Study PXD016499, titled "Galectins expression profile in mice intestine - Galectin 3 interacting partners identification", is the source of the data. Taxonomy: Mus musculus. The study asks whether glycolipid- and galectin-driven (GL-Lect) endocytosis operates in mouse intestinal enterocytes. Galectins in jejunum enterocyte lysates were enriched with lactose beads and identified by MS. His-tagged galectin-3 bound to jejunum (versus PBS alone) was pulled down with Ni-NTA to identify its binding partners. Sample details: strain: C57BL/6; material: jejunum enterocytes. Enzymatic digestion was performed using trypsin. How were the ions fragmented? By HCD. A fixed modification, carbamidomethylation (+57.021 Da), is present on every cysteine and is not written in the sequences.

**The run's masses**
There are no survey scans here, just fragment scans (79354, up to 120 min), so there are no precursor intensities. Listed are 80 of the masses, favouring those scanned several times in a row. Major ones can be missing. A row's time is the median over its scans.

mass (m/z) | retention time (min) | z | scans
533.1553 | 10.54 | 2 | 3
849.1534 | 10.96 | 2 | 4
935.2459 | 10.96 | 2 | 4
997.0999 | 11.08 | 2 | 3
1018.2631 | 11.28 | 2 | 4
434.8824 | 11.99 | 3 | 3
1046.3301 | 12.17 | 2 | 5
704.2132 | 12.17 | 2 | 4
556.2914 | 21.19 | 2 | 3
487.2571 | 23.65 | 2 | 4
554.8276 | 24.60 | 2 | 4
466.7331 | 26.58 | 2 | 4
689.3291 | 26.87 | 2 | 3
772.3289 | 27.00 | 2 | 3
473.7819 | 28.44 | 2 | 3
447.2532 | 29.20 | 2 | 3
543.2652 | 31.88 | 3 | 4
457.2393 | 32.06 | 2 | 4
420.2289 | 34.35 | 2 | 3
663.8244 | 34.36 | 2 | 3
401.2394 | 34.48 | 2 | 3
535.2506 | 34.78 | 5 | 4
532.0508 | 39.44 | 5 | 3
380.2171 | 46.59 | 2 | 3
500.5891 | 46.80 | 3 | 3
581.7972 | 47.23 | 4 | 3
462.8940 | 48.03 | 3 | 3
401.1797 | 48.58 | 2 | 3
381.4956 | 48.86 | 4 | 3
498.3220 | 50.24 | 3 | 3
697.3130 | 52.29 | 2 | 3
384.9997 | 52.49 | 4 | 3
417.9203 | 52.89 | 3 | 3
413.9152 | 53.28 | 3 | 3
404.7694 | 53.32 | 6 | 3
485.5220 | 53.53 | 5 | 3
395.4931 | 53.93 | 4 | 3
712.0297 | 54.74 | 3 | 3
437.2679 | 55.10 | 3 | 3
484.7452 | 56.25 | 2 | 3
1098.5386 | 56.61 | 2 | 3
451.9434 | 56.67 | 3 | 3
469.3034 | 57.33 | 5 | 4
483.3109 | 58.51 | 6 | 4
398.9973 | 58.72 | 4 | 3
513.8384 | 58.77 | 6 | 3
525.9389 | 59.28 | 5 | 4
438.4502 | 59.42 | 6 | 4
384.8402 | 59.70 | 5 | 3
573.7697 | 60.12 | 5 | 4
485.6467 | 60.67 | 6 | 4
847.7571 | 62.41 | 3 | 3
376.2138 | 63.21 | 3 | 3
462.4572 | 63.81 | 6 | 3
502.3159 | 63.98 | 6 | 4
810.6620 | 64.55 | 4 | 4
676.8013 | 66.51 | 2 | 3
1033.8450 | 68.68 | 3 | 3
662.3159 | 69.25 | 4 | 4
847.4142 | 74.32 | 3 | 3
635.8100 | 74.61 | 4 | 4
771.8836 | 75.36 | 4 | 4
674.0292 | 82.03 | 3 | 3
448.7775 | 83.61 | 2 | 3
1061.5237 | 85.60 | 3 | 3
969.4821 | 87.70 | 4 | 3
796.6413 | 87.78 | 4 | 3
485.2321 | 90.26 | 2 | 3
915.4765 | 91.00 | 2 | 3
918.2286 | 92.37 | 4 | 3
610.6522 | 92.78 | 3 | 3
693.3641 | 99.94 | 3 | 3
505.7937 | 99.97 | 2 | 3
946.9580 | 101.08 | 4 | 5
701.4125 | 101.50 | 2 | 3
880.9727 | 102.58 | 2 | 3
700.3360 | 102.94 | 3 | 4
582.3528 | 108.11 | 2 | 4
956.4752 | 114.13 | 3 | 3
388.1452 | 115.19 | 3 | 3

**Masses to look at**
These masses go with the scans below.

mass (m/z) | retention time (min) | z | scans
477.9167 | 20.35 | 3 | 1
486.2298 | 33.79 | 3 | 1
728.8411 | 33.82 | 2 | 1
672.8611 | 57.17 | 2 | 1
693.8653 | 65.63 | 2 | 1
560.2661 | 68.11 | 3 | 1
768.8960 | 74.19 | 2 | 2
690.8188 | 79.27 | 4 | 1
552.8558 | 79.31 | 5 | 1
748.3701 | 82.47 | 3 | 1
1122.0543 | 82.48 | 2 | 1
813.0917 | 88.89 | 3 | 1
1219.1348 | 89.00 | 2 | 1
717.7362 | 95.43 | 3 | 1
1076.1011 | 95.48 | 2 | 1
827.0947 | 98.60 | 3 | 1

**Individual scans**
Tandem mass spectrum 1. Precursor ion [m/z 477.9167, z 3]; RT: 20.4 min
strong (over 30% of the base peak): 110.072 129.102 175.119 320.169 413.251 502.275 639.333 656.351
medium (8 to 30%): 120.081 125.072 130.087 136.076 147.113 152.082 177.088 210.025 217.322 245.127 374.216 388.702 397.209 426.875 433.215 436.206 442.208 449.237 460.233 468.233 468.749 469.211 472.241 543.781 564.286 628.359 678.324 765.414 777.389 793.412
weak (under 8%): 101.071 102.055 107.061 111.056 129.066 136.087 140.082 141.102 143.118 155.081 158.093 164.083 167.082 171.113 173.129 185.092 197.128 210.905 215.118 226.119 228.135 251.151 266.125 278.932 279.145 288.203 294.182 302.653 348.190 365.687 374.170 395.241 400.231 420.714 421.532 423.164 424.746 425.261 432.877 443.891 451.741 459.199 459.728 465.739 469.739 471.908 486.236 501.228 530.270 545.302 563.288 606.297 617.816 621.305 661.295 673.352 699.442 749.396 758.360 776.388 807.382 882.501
Assigned peaks:
110.072 → immonium H
320.169 → y5 2+
502.275 → y4
639.333 → y5
175.119 → y1
656.351 → b6
793.412 → b7
628.359 → a6
460.233 → b4
388.702 → y6 2+
374.216 → y3
472.241 → p-NH3 3+
543.781 → y10 2+
120.081 → immonium F
765.414 → a7
397.209 → b7 2+
101.071 → immonium Q
471.908 → p-H2O 3+
776.388 → y6
465.739 → b8 2+
158.093 → y1-NH3
279.145 → b5 2+
Putative peptide: [Acetyl]-RFGGPVHHQAQR
Confidence in the match: 80%

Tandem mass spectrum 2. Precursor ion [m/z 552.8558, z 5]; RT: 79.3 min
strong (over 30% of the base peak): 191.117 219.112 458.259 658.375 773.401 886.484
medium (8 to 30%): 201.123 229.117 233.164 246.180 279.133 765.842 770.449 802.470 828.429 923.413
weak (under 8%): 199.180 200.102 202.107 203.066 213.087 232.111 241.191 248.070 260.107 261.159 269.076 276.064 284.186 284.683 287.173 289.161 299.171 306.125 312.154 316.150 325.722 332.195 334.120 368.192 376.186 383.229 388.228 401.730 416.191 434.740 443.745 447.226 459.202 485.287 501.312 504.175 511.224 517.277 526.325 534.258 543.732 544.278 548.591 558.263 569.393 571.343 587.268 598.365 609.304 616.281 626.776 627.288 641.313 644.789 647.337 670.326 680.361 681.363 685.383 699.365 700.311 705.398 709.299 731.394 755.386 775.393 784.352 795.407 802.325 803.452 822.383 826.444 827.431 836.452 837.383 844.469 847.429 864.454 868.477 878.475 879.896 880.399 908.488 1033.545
Assigned peaks:
279.133 → y2
765.842 → y12 2+
923.413 → y15 2+
200.102 → b2
709.299 → y11 2+
822.383 → y13 2+
459.202 → b4
299.171 → b3
587.268 → y9 2+
558.263 → b5
837.383 → y6
880.399 → y14 2+ M+1
802.325 → b7
879.896 → y14 2+
700.311 → y5
416.191 → y3
548.591 → y13 3+
644.789 → y10 2+
Putative peptide: AQVCVEDISDILEDHAQHHFHPY
Confidence in the match: 90%

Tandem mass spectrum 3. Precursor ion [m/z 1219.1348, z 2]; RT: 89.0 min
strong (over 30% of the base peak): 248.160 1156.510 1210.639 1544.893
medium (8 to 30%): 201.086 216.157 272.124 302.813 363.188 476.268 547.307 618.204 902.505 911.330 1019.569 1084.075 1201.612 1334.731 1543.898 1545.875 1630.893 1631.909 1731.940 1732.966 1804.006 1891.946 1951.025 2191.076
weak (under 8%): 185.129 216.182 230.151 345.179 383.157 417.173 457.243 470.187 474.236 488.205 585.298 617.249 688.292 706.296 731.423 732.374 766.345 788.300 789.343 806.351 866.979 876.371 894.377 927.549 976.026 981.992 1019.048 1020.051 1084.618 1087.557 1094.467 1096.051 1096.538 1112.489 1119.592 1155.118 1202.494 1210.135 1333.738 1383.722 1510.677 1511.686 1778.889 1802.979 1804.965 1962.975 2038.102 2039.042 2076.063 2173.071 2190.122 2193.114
Assigned peaks:
1210.639 → p-NH3 2+
248.160 → y2
1544.893 → y14 M+1
1543.898 → y14
1631.909 → y15 M+1
1731.940 → y16
1630.893 → y15
547.307 → y5
363.188 → y3
1334.731 → y12 M+1
272.124 → b3
201.086 → b2
476.268 → y4
1333.738 → y12
1210.135 → p-H2O 2+
488.205 → b5
789.343 → b8-H2O
2173.071 → b21-NH3
1019.048 → y19 2+
383.157 → b4-H2O
688.292 → b7-H2O
2190.122 → b21
1802.979 → y17
927.549 → y9
876.371 → b9-H2O
706.296 → b7
731.423 → y7
470.187 → b5-H2O
617.249 → b6-H2O
230.151 → y2-H2O
894.377 → b9
345.179 → y3-H2O
Putative peptide: EAAESFATSPLSYRPVAIALDTK
Confidence in the match: 99%

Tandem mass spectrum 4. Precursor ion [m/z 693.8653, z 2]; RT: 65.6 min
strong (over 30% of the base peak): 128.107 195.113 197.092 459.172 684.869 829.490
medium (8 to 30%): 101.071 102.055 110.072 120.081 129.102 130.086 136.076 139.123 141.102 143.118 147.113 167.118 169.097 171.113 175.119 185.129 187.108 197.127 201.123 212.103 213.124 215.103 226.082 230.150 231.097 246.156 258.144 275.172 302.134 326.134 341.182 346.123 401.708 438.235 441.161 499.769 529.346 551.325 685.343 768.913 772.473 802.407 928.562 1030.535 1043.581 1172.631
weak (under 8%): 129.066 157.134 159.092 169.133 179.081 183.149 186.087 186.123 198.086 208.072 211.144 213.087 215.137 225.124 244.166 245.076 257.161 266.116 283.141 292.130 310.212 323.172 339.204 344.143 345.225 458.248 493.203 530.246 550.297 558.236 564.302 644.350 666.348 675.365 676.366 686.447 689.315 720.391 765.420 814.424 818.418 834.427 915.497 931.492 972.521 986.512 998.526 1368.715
Assigned peaks:
829.490 → y9
459.172 → b4
197.092 → b2-H2O
215.103 → b2
1043.581 → y11
187.108 → a2
928.562 → y10
772.473 → y8
175.119 → y1
246.156 → y2
1172.631 → y12
346.123 → int(TED)
441.161 → b4-H2O
326.134 → b3-H2O
529.346 → y5
102.055 → immonium E
345.225 → y3
558.236 → b5
344.143 → b3
530.246 → a5
Putative peptide: [Acetyl]-ATEDVGSGVALVAR
Confidence in the match: 85%

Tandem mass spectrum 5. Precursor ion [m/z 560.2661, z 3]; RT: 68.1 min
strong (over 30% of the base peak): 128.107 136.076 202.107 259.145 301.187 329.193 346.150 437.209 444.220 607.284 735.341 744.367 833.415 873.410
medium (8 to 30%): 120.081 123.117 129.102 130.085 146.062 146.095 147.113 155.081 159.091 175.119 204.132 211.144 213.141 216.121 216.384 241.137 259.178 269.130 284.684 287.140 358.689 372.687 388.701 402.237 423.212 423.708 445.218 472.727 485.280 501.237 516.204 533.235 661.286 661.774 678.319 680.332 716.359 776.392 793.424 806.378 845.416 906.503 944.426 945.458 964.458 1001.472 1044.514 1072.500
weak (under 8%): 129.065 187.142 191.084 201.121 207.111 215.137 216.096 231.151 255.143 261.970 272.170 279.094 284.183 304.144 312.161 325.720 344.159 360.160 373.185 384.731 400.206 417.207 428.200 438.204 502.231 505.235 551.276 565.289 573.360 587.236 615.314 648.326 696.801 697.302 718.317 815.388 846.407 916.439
Assigned peaks:
329.193 → y3
735.341 → y7
607.284 → y5
873.410 → b7
136.076 → immonium Y
444.220 → y4
437.209 → b7 2+
744.367 → b6
1001.472 → b9
120.081 → immonium F
806.378 → y8
678.319 → y6
372.687 → b6 2+
472.727 → b8 2+
175.119 → y1
259.178 → a2
845.416 → a7
1072.500 → b10
501.237 → b9 2+
1044.514 → a10
155.081 → int(GP)
272.170 → y2
129.065 → int(AG)
255.143 → y2-NH3
718.317 → y7-NH3
304.144 → y5 2+
428.200 → b7-H2O 2+
Putative peptide: [Delta:H(2)C(2)]-IFRDGEEAGAYDGPR
Confidence in the match: 75%

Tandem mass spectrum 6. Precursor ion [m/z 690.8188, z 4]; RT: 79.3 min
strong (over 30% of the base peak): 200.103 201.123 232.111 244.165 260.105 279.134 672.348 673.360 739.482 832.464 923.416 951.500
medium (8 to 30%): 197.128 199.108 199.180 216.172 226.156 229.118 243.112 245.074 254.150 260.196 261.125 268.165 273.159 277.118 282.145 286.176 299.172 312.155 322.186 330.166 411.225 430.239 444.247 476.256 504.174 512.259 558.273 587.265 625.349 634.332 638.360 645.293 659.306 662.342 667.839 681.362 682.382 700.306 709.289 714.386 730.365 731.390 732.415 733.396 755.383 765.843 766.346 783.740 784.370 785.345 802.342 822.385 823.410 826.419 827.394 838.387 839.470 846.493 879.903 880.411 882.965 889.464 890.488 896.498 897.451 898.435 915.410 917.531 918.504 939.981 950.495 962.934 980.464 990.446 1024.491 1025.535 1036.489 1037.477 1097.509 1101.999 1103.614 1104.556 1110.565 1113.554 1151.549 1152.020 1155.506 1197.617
Same neutral mass as scan 2, in a different charge state and at about the same time. Recurring here: scan 2's b7, y2, y5, y9 2+, y12 2+, y13 2+, y14 2+ and y15 2+.
Assigned peaks:
200.103 → b2
923.416 → y15 2+
279.134 → y2
766.346 → y12 2+ M+1
765.843 → y12 2+
1151.549 → y19 2+
1037.477 → y17 2+
1101.999 → y18 2+
880.411 → y14 2+ M+1
802.342 → b7
879.903 → y14 2+
822.385 → y13 2+
587.265 → y9 2+
700.306 → y5
282.145 → b3-NH3
261.125 → y2-H2O
915.410 → b8
299.172 → b3
1036.489 → y8
558.273 → b5
Putative peptide: AQVCVEDISDILEDHAQHHFHPY
Confidence in the match: 99%

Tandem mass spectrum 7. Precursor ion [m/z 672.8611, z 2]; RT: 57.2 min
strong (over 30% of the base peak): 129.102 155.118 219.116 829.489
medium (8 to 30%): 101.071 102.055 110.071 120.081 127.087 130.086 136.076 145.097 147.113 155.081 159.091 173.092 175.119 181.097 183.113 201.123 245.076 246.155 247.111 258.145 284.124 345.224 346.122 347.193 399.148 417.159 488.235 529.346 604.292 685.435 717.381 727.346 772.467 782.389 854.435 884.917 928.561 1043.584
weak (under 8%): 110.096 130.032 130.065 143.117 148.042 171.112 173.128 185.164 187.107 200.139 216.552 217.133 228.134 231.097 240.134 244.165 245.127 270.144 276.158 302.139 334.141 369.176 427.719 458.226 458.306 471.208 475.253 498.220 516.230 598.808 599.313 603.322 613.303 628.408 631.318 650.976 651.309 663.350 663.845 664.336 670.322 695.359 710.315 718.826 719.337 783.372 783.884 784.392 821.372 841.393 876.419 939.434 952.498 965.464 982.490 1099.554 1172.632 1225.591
Against scan 4, this peptide measures about 42.01 Da lighter. The peaks in common include scan 4's y2, y3, y5, y8, y9, y10, y11 and y12. Moved by the same mass: that scan's b2 to 173.092, b3 to 302.139, b4 to 417.159, b5 to 516.230.
Assigned peaks:
829.489 → y9
417.159 → b4
175.119 → y1
173.092 → b2
685.435 → y7
1043.584 → y11
772.467 → y8
155.081 → b2-H2O
928.561 → y10
529.346 → y5
284.124 → b3-H2O
346.122 → int(TED)
102.055 → immonium E
145.097 → a2
345.224 → y3
399.148 → b4-H2O
246.155 → y2
488.235 → a5
663.845 → p-H2O 2+
498.220 → b5-H2O
982.490 → b11-H2O
664.336 → p-NH3 2+
1172.632 → y12
228.134 → int(GVA)
458.306 → y4
516.230 → b5
1099.554 → b12
628.408 → y6
302.139 → b3
Putative peptide: ATEDVGSGVALVAR
Confidence in the match: 99%

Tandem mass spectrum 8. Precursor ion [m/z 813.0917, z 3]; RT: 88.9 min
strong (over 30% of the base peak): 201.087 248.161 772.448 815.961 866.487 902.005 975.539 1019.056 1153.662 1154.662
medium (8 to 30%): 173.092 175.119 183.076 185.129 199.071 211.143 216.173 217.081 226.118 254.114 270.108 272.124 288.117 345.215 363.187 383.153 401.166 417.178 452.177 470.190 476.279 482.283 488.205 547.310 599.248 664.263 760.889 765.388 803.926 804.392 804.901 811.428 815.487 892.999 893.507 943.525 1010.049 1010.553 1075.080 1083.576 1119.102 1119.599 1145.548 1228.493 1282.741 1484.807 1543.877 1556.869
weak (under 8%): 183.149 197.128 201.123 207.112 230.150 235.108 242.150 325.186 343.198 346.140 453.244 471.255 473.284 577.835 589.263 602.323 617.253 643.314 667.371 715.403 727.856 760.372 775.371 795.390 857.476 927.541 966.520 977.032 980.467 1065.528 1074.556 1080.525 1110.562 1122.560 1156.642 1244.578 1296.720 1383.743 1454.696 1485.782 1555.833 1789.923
The same neutral mass as scan 3, at another charge and at about the same time. Recurring here: that scan's b3, b5, y2, y3, y5, y9, y14 and y19 2+.
Assigned peaks:
902.005 → y17 2+
1019.056 → y19 2+
866.487 → y16 2+
975.539 → y18 2+
201.087 → b2
248.161 → y2
815.961 → y15 2+
772.448 → y14 2+
173.092 → a2
1083.576 → y20 2+
272.124 → b3
1119.599 → y21 2+ M+1
254.114 → b3-H2O
363.187 → y3
1119.102 → y21 2+
547.310 → y5
288.117 → int(AES)
1010.553 → y19-NH3 2+
383.153 → b4-H2O
1543.877 → y14
470.190 → b5-H2O
893.507 → y17-H2O 2+ M+1
183.076 → b2-H2O
270.108 → int(AES-H2O)
804.901 → b15 2+ M+1
488.205 → b5
185.129 → int(AI)
892.999 → y17-H2O 2+
804.392 → b15 2+
1010.049 → y19-H2O 2+
199.071 → int(ES-H2O)
211.143 → int(PL)
217.081 → int(ES)
401.166 → b4
715.403 → y13-NH3 2+
795.390 → b15-H2O 2+
230.150 → y2-H2O
183.149 → int(PL-CO)
207.112 → int(SF-CO)
667.371 → y12 2+
201.123 → int(LS)
235.108 → int(SF)
857.476 → y16-H2O 2+
927.541 → y9
197.128 → int(PV)
617.253 → b6-H2O
Putative peptide: EAAESFATSPLSYRPVAIALDTK
Confidence in the match: 99%

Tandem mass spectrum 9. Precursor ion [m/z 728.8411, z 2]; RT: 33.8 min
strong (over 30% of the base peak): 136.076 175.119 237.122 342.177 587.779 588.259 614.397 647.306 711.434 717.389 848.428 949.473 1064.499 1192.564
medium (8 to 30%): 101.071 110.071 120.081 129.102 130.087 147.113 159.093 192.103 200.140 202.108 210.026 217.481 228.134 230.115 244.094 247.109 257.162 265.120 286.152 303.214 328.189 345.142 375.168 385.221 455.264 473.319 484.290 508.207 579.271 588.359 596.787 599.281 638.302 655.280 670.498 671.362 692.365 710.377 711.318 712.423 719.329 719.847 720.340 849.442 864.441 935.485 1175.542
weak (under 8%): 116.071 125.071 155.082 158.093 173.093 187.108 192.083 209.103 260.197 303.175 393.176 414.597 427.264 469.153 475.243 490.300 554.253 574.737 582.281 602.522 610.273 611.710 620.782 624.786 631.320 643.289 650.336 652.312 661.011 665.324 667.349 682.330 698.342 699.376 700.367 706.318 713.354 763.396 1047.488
Assigned peaks:
175.119 → y1
1064.499 → y9
136.076 → immonium Y
237.122 → a2
647.306 → y11 2+
949.473 → y8
848.428 → y7
587.779 → y10-H2O 2+
717.389 → y6
1192.564 → y10
101.071 → immonium Q
596.787 → y10 2+
473.319 → y4
345.142 → int(TQD)
265.120 → b2
1175.542 → y10-NH3
244.094 → int(QD)
247.109 → b2-H2O
230.115 → int(TQ)
508.207 → b4
638.302 → y11-H2O 2+
375.168 → b3-H2O
303.214 → y2
158.093 → y1-NH3
699.376 → y6-H2O
475.243 → y8 2+
700.367 → y6-NH3
1047.488 → y9-NH3
393.176 → b3
Putative peptide: YTQDTMEDAVKR
Confidence in the match: 99%

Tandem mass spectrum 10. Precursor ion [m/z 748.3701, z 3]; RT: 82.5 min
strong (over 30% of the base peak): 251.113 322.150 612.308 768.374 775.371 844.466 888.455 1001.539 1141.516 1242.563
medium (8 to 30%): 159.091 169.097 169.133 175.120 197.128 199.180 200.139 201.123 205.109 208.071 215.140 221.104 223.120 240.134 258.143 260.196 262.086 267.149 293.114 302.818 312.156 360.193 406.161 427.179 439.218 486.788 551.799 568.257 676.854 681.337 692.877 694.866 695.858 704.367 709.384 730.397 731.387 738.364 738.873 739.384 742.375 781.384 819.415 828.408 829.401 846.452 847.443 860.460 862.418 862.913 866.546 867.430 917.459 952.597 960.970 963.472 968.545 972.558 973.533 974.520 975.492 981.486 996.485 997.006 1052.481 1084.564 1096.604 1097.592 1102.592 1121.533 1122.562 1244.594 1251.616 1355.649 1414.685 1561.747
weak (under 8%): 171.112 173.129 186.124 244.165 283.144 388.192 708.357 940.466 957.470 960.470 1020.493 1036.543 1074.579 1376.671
Assigned peaks:
888.455 → b7
775.371 → b6
768.374 → y6
612.308 → b5
1001.539 → b8
1141.516 → y9
1242.563 → y10
981.486 → y8
860.460 → a7
681.337 → y5
439.218 → y3
1102.592 → b9
258.143 → y2-H2O
1355.649 → y11
568.257 → y4
738.364 → b12 2+
551.799 → b9 2+
963.472 → y8-H2O
1376.671 → b11
388.192 → b6 2+
Putative peptide: [Acetyl]-RVENAYILTCNVSLEYEK
Confidence in the match: 40%

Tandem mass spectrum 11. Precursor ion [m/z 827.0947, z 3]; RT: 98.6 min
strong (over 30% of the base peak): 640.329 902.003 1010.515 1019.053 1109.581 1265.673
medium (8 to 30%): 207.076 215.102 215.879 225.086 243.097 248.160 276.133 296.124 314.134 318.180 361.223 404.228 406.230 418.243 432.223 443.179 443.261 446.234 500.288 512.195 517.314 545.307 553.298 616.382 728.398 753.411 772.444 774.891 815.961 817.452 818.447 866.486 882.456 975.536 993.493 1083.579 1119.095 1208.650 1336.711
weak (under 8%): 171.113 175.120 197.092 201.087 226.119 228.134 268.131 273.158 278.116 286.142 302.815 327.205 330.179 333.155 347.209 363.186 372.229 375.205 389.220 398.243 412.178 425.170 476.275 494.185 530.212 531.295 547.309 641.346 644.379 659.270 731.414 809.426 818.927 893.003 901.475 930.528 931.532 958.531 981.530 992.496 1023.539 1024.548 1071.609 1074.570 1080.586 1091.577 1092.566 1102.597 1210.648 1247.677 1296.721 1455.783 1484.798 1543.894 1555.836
Compared with scan 3, the neutral mass is about 42.01 Da heavier. Shared peaks include that scan's y2, y3, y4, y5, y14 and y19 2+. Shifted by that mass: scan 3's b2 to 243.097, b3 to 314.134, b5 to 530.212.
Assigned peaks:
1019.053 → y19 2+
902.003 → y17 2+
248.160 → y2
975.536 → y18 2+
243.097 → b2
866.486 → y16 2+
225.086 → b2-H2O
314.134 → b3
772.444 → y14 2+
1083.579 → y20 2+
215.102 → a2
993.493 → b19-H2O 2+
815.961 → y15 2+
296.124 → b3-H2O
1119.095 → y21 2+
443.179 → b4
512.195 → b5-H2O
547.309 → y5
1074.570 → y20-H2O 2+
363.186 → y3
1543.894 → y14
286.142 → a3
659.270 → b6-H2O
476.275 → y4
893.003 → y17-H2O 2+
530.212 → b5
425.170 → b4-H2O
Putative peptide: [Acetyl]-EAAESFATSPLSYRPVAIALDTK
Confidence in the match: 60%

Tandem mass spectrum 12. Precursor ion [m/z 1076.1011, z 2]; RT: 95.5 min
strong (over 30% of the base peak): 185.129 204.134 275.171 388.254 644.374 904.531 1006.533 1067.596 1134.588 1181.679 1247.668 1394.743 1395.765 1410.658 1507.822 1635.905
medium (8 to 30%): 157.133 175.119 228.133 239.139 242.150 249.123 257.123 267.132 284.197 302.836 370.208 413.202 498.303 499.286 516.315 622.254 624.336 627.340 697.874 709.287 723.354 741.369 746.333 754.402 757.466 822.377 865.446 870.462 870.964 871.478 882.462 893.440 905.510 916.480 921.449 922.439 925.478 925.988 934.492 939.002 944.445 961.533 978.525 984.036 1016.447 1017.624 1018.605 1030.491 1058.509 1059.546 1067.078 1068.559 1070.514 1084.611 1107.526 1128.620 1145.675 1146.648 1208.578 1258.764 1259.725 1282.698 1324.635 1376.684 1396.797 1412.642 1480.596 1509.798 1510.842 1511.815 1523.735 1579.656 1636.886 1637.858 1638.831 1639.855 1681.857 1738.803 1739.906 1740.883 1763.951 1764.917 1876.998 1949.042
Assigned peaks:
275.171 → y3
1394.743 → b12
204.134 → y2
1067.596 → p-NH3 2+
388.254 → y4
1247.668 → b11
1507.822 → b13
1134.588 → b10
1006.533 → b9
185.129 → b2
644.374 → y6
904.531 → y8
1635.905 → b14
1017.624 → y9
516.315 → y5
893.440 → b8
757.466 → y7
1145.675 → y10
1258.764 → y11
1510.842 → y13
984.036 → y17 2+
1763.951 → b15
228.133 → int(VQ)
242.150 → int(LQ)
1067.078 → p-H2O 2+
870.964 → y15 2+ M+1
934.492 → y16 2+
925.988 → y16-NH3 2+
624.336 → b11 2+
882.462 → b15 2+
370.208 → int(LQQ)
1876.998 → b16
870.462 → y15 2+
157.133 → a2
284.197 → b3
754.402 → b13 2+
257.123 → int(QQ)
627.340 → y6-NH3
499.286 → y5-NH3
697.874 → b12 2+
1949.042 → y17-H2O
939.002 → b16 2+
1128.620 → y10-NH3
Putative peptide: ALVQTQDHLQLFLQQLAGK
Confidence in the match: 99%

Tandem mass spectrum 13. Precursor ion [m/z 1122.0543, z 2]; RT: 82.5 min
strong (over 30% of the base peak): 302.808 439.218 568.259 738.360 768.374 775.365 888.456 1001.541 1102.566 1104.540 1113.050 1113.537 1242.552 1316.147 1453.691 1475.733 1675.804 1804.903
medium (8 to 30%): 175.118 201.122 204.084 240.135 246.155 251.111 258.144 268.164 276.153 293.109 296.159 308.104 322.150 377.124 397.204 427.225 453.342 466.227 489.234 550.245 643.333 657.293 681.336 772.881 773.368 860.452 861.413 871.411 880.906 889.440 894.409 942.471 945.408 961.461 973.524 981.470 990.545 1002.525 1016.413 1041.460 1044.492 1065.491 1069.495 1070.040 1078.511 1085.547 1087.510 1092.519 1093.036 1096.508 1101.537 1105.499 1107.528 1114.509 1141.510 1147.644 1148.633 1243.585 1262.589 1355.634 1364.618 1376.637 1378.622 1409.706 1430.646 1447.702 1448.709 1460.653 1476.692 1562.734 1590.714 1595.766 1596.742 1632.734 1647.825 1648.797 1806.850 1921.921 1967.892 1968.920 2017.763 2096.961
Assigned peaks:
1113.537 → p-NH3 2+
1113.050 → p-H2O 2+
439.218 → y3
888.456 → b7
1001.541 → b8
1804.903 → b15
1475.733 → b12
768.374 → y6
568.259 → y4
738.360 → b12 2+
1102.566 → b9
775.365 → b6
1675.804 → b14
1242.552 → y10
1355.634 → y11
276.153 → y2
1376.637 → b11
1562.734 → b13
1967.892 → b16
681.336 → y5
2096.961 → b17
1262.589 → b10
860.452 → a7
258.144 → y2-H2O
1141.510 → y9
201.122 → int(SL)
427.225 → b3
550.245 → y4-H2O
981.470 → y8
1647.825 → a14
1085.547 → b9-NH3
871.411 → b7-NH3
894.409 → b15-NH3 2+
773.368 → b13-NH3 2+
293.109 → int(EY)
772.881 → b13-H2O 2+
Putative peptide: [Acetyl]-RVENAYILTCNVSLEYEK
Confidence in the match: 70%

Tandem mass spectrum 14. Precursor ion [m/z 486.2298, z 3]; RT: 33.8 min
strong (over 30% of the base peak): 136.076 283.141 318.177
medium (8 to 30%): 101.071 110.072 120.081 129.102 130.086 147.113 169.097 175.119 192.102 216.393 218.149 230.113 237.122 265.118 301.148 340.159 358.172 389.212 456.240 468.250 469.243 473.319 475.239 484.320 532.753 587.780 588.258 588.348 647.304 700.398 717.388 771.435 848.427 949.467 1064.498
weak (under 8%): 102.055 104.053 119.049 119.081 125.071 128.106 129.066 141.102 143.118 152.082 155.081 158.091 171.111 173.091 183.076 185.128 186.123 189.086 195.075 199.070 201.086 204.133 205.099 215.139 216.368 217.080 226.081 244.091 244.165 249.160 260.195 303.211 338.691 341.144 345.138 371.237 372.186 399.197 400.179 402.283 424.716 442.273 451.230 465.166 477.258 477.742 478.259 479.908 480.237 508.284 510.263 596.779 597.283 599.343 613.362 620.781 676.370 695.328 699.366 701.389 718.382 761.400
Same neutral mass as scan 9, at another charge and at about the same time. The peaks in common include scan 9's y4, y6, y7, y8, y8 2+, y9, y10 2+ and y11 2+.
Assigned peaks:
136.076 → immonium Y
175.119 → y1
237.122 → a2
717.388 → y6
587.780 → y10-H2O 2+
1064.498 → y9
532.753 → y9 2+
473.319 → y4
848.427 → y7
588.348 → y5
647.304 → y11 2+
949.467 → y8
475.239 → y8 2+
101.071 → immonium Q
265.118 → b2
303.211 → y2
345.138 → int(TQD)
402.283 → y3
597.283 → y10 2+ M+1
102.055 → immonium E
158.091 → y1-NH3
104.053 → immonium M
424.716 → y7 2+
596.779 → y10 2+
699.366 → y6-H2O
Putative peptide: YTQDTMEDAVKR
Confidence in the match: 99%

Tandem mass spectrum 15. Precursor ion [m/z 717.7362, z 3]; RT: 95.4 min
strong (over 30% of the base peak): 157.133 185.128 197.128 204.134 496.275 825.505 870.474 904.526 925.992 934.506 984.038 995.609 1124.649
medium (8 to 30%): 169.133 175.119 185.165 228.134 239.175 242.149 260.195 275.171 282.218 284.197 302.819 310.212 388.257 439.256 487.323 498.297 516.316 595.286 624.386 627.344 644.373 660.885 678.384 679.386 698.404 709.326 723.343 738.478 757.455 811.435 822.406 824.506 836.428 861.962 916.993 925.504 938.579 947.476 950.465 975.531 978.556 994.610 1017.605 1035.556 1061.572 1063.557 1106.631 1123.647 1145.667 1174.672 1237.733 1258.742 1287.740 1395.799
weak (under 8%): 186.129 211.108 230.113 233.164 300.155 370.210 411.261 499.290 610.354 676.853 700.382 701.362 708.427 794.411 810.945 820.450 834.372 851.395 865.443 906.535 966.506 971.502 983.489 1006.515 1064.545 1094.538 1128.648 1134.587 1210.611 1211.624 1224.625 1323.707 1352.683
Same neutral mass as scan 12, at another charge and at about the same time. Recurring here: that scan's y7, y8, y9, y10, y11, y15 2+, y16 2+ and y17 2+.
Assigned peaks:
157.133 → a2
185.128 → b2
925.992 → y16-NH3 2+
870.474 → y15 2+
984.038 → y17 2+
904.526 → y8
204.134 → y2
496.275 → b5-NH3
934.506 → y16 2+
757.455 → y7
1017.605 → y9
275.171 → y3
228.134 → int(VQ)
644.373 → y6
1145.667 → y10
925.504 → y16-H2O 2+
516.316 → y5
284.197 → b3
388.257 → y4
698.404 → y12 2+
1258.742 → y11
811.435 → y14-NH3 2+
627.344 → y6-NH3
242.149 → int(LQ)
1395.799 → y12
975.531 → y17-NH3 2+
861.962 → y15-NH3 2+
370.210 → int(LQQ)
186.129 → b2 M+1
1128.648 → y10-NH3
499.290 → y5-NH3
810.945 → y14-H2O 2+
1134.587 → b10
1006.515 → b9
230.113 → int(QT)
Putative peptide: ALVQTQDHLQLFLQQLAGK
Confidence in the match: 99%

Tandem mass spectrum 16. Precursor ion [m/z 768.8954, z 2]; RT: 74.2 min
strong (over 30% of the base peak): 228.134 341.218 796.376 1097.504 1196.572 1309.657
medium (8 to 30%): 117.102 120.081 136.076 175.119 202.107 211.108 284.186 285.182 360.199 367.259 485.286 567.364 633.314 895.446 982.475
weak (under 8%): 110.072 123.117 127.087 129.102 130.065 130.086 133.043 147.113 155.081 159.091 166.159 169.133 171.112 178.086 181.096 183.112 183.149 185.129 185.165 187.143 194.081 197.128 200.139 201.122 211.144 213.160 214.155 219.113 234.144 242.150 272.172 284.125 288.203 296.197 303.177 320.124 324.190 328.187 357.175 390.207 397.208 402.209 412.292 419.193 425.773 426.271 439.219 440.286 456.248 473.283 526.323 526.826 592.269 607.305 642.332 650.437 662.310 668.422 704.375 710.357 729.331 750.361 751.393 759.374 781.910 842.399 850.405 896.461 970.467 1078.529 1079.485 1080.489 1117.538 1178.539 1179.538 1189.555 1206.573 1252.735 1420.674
Assigned peaks:
228.134 → b2
1097.504 → y9
1309.657 → y11
341.218 → b3
1196.572 → y10
796.376 → y6
982.475 → y8
211.108 → b2-NH3
360.199 → y3
633.314 → y5
175.119 → y1
895.446 → y7
136.076 → immonium Y
185.165 → int(LV-CO)
200.139 → a2
473.283 → y4
242.150 → int(QL)
710.357 → y12-H2O 2+
213.160 → int(LV)
214.155 → int(QL-CO)
456.248 → int(QLVD)
328.187 → int(LVD)
440.286 → b4
324.190 → b3-NH3
412.292 → a4
1179.538 → y10-NH3
1080.489 → y9-H2O M+1
171.112 → int(IG)
1079.485 → y9-H2O
133.043 → immonium C(cam)
303.177 → y2
Putative peptide: VQLVDSVYCIGQR
Confidence in the match: 99%

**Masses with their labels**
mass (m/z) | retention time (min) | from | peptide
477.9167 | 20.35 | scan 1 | [Acetyl]-RFGGPVHHQAQR (uncertain)
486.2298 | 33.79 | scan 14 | YTQDTMEDAVKR
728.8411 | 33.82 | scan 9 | YTQDTMEDAVKR
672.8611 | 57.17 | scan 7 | ATEDVGSGVALVAR
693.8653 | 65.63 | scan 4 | [Acetyl]-ATEDVGSGVALVAR
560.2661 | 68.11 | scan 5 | [Delta:H(2)C(2)]-IFRDGEEAGAYDGPR (uncertain)
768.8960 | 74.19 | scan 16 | VQLVDSVYCIGQR
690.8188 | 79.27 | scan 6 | AQVCVEDISDILEDHAQHHFHPY
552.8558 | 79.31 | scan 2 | AQVCVEDISDILEDHAQHHFHPY
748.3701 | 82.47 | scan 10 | [Acetyl]-RVENAYILTCNVSLEYEK (only a guess)
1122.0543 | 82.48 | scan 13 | [Acetyl]-RVENAYILTCNVSLEYEK (uncertain)
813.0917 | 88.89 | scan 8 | EAAESFATSPLSYRPVAIALDTK
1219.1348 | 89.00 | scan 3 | EAAESFATSPLSYRPVAIALDTK
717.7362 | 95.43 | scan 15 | ALVQTQDHLQLFLQQLAGK
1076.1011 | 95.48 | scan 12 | ALVQTQDHLQLFLQQLAGK
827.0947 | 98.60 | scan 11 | [Acetyl]-EAAESFATSPLSYRPVAIALDTK (uncertain)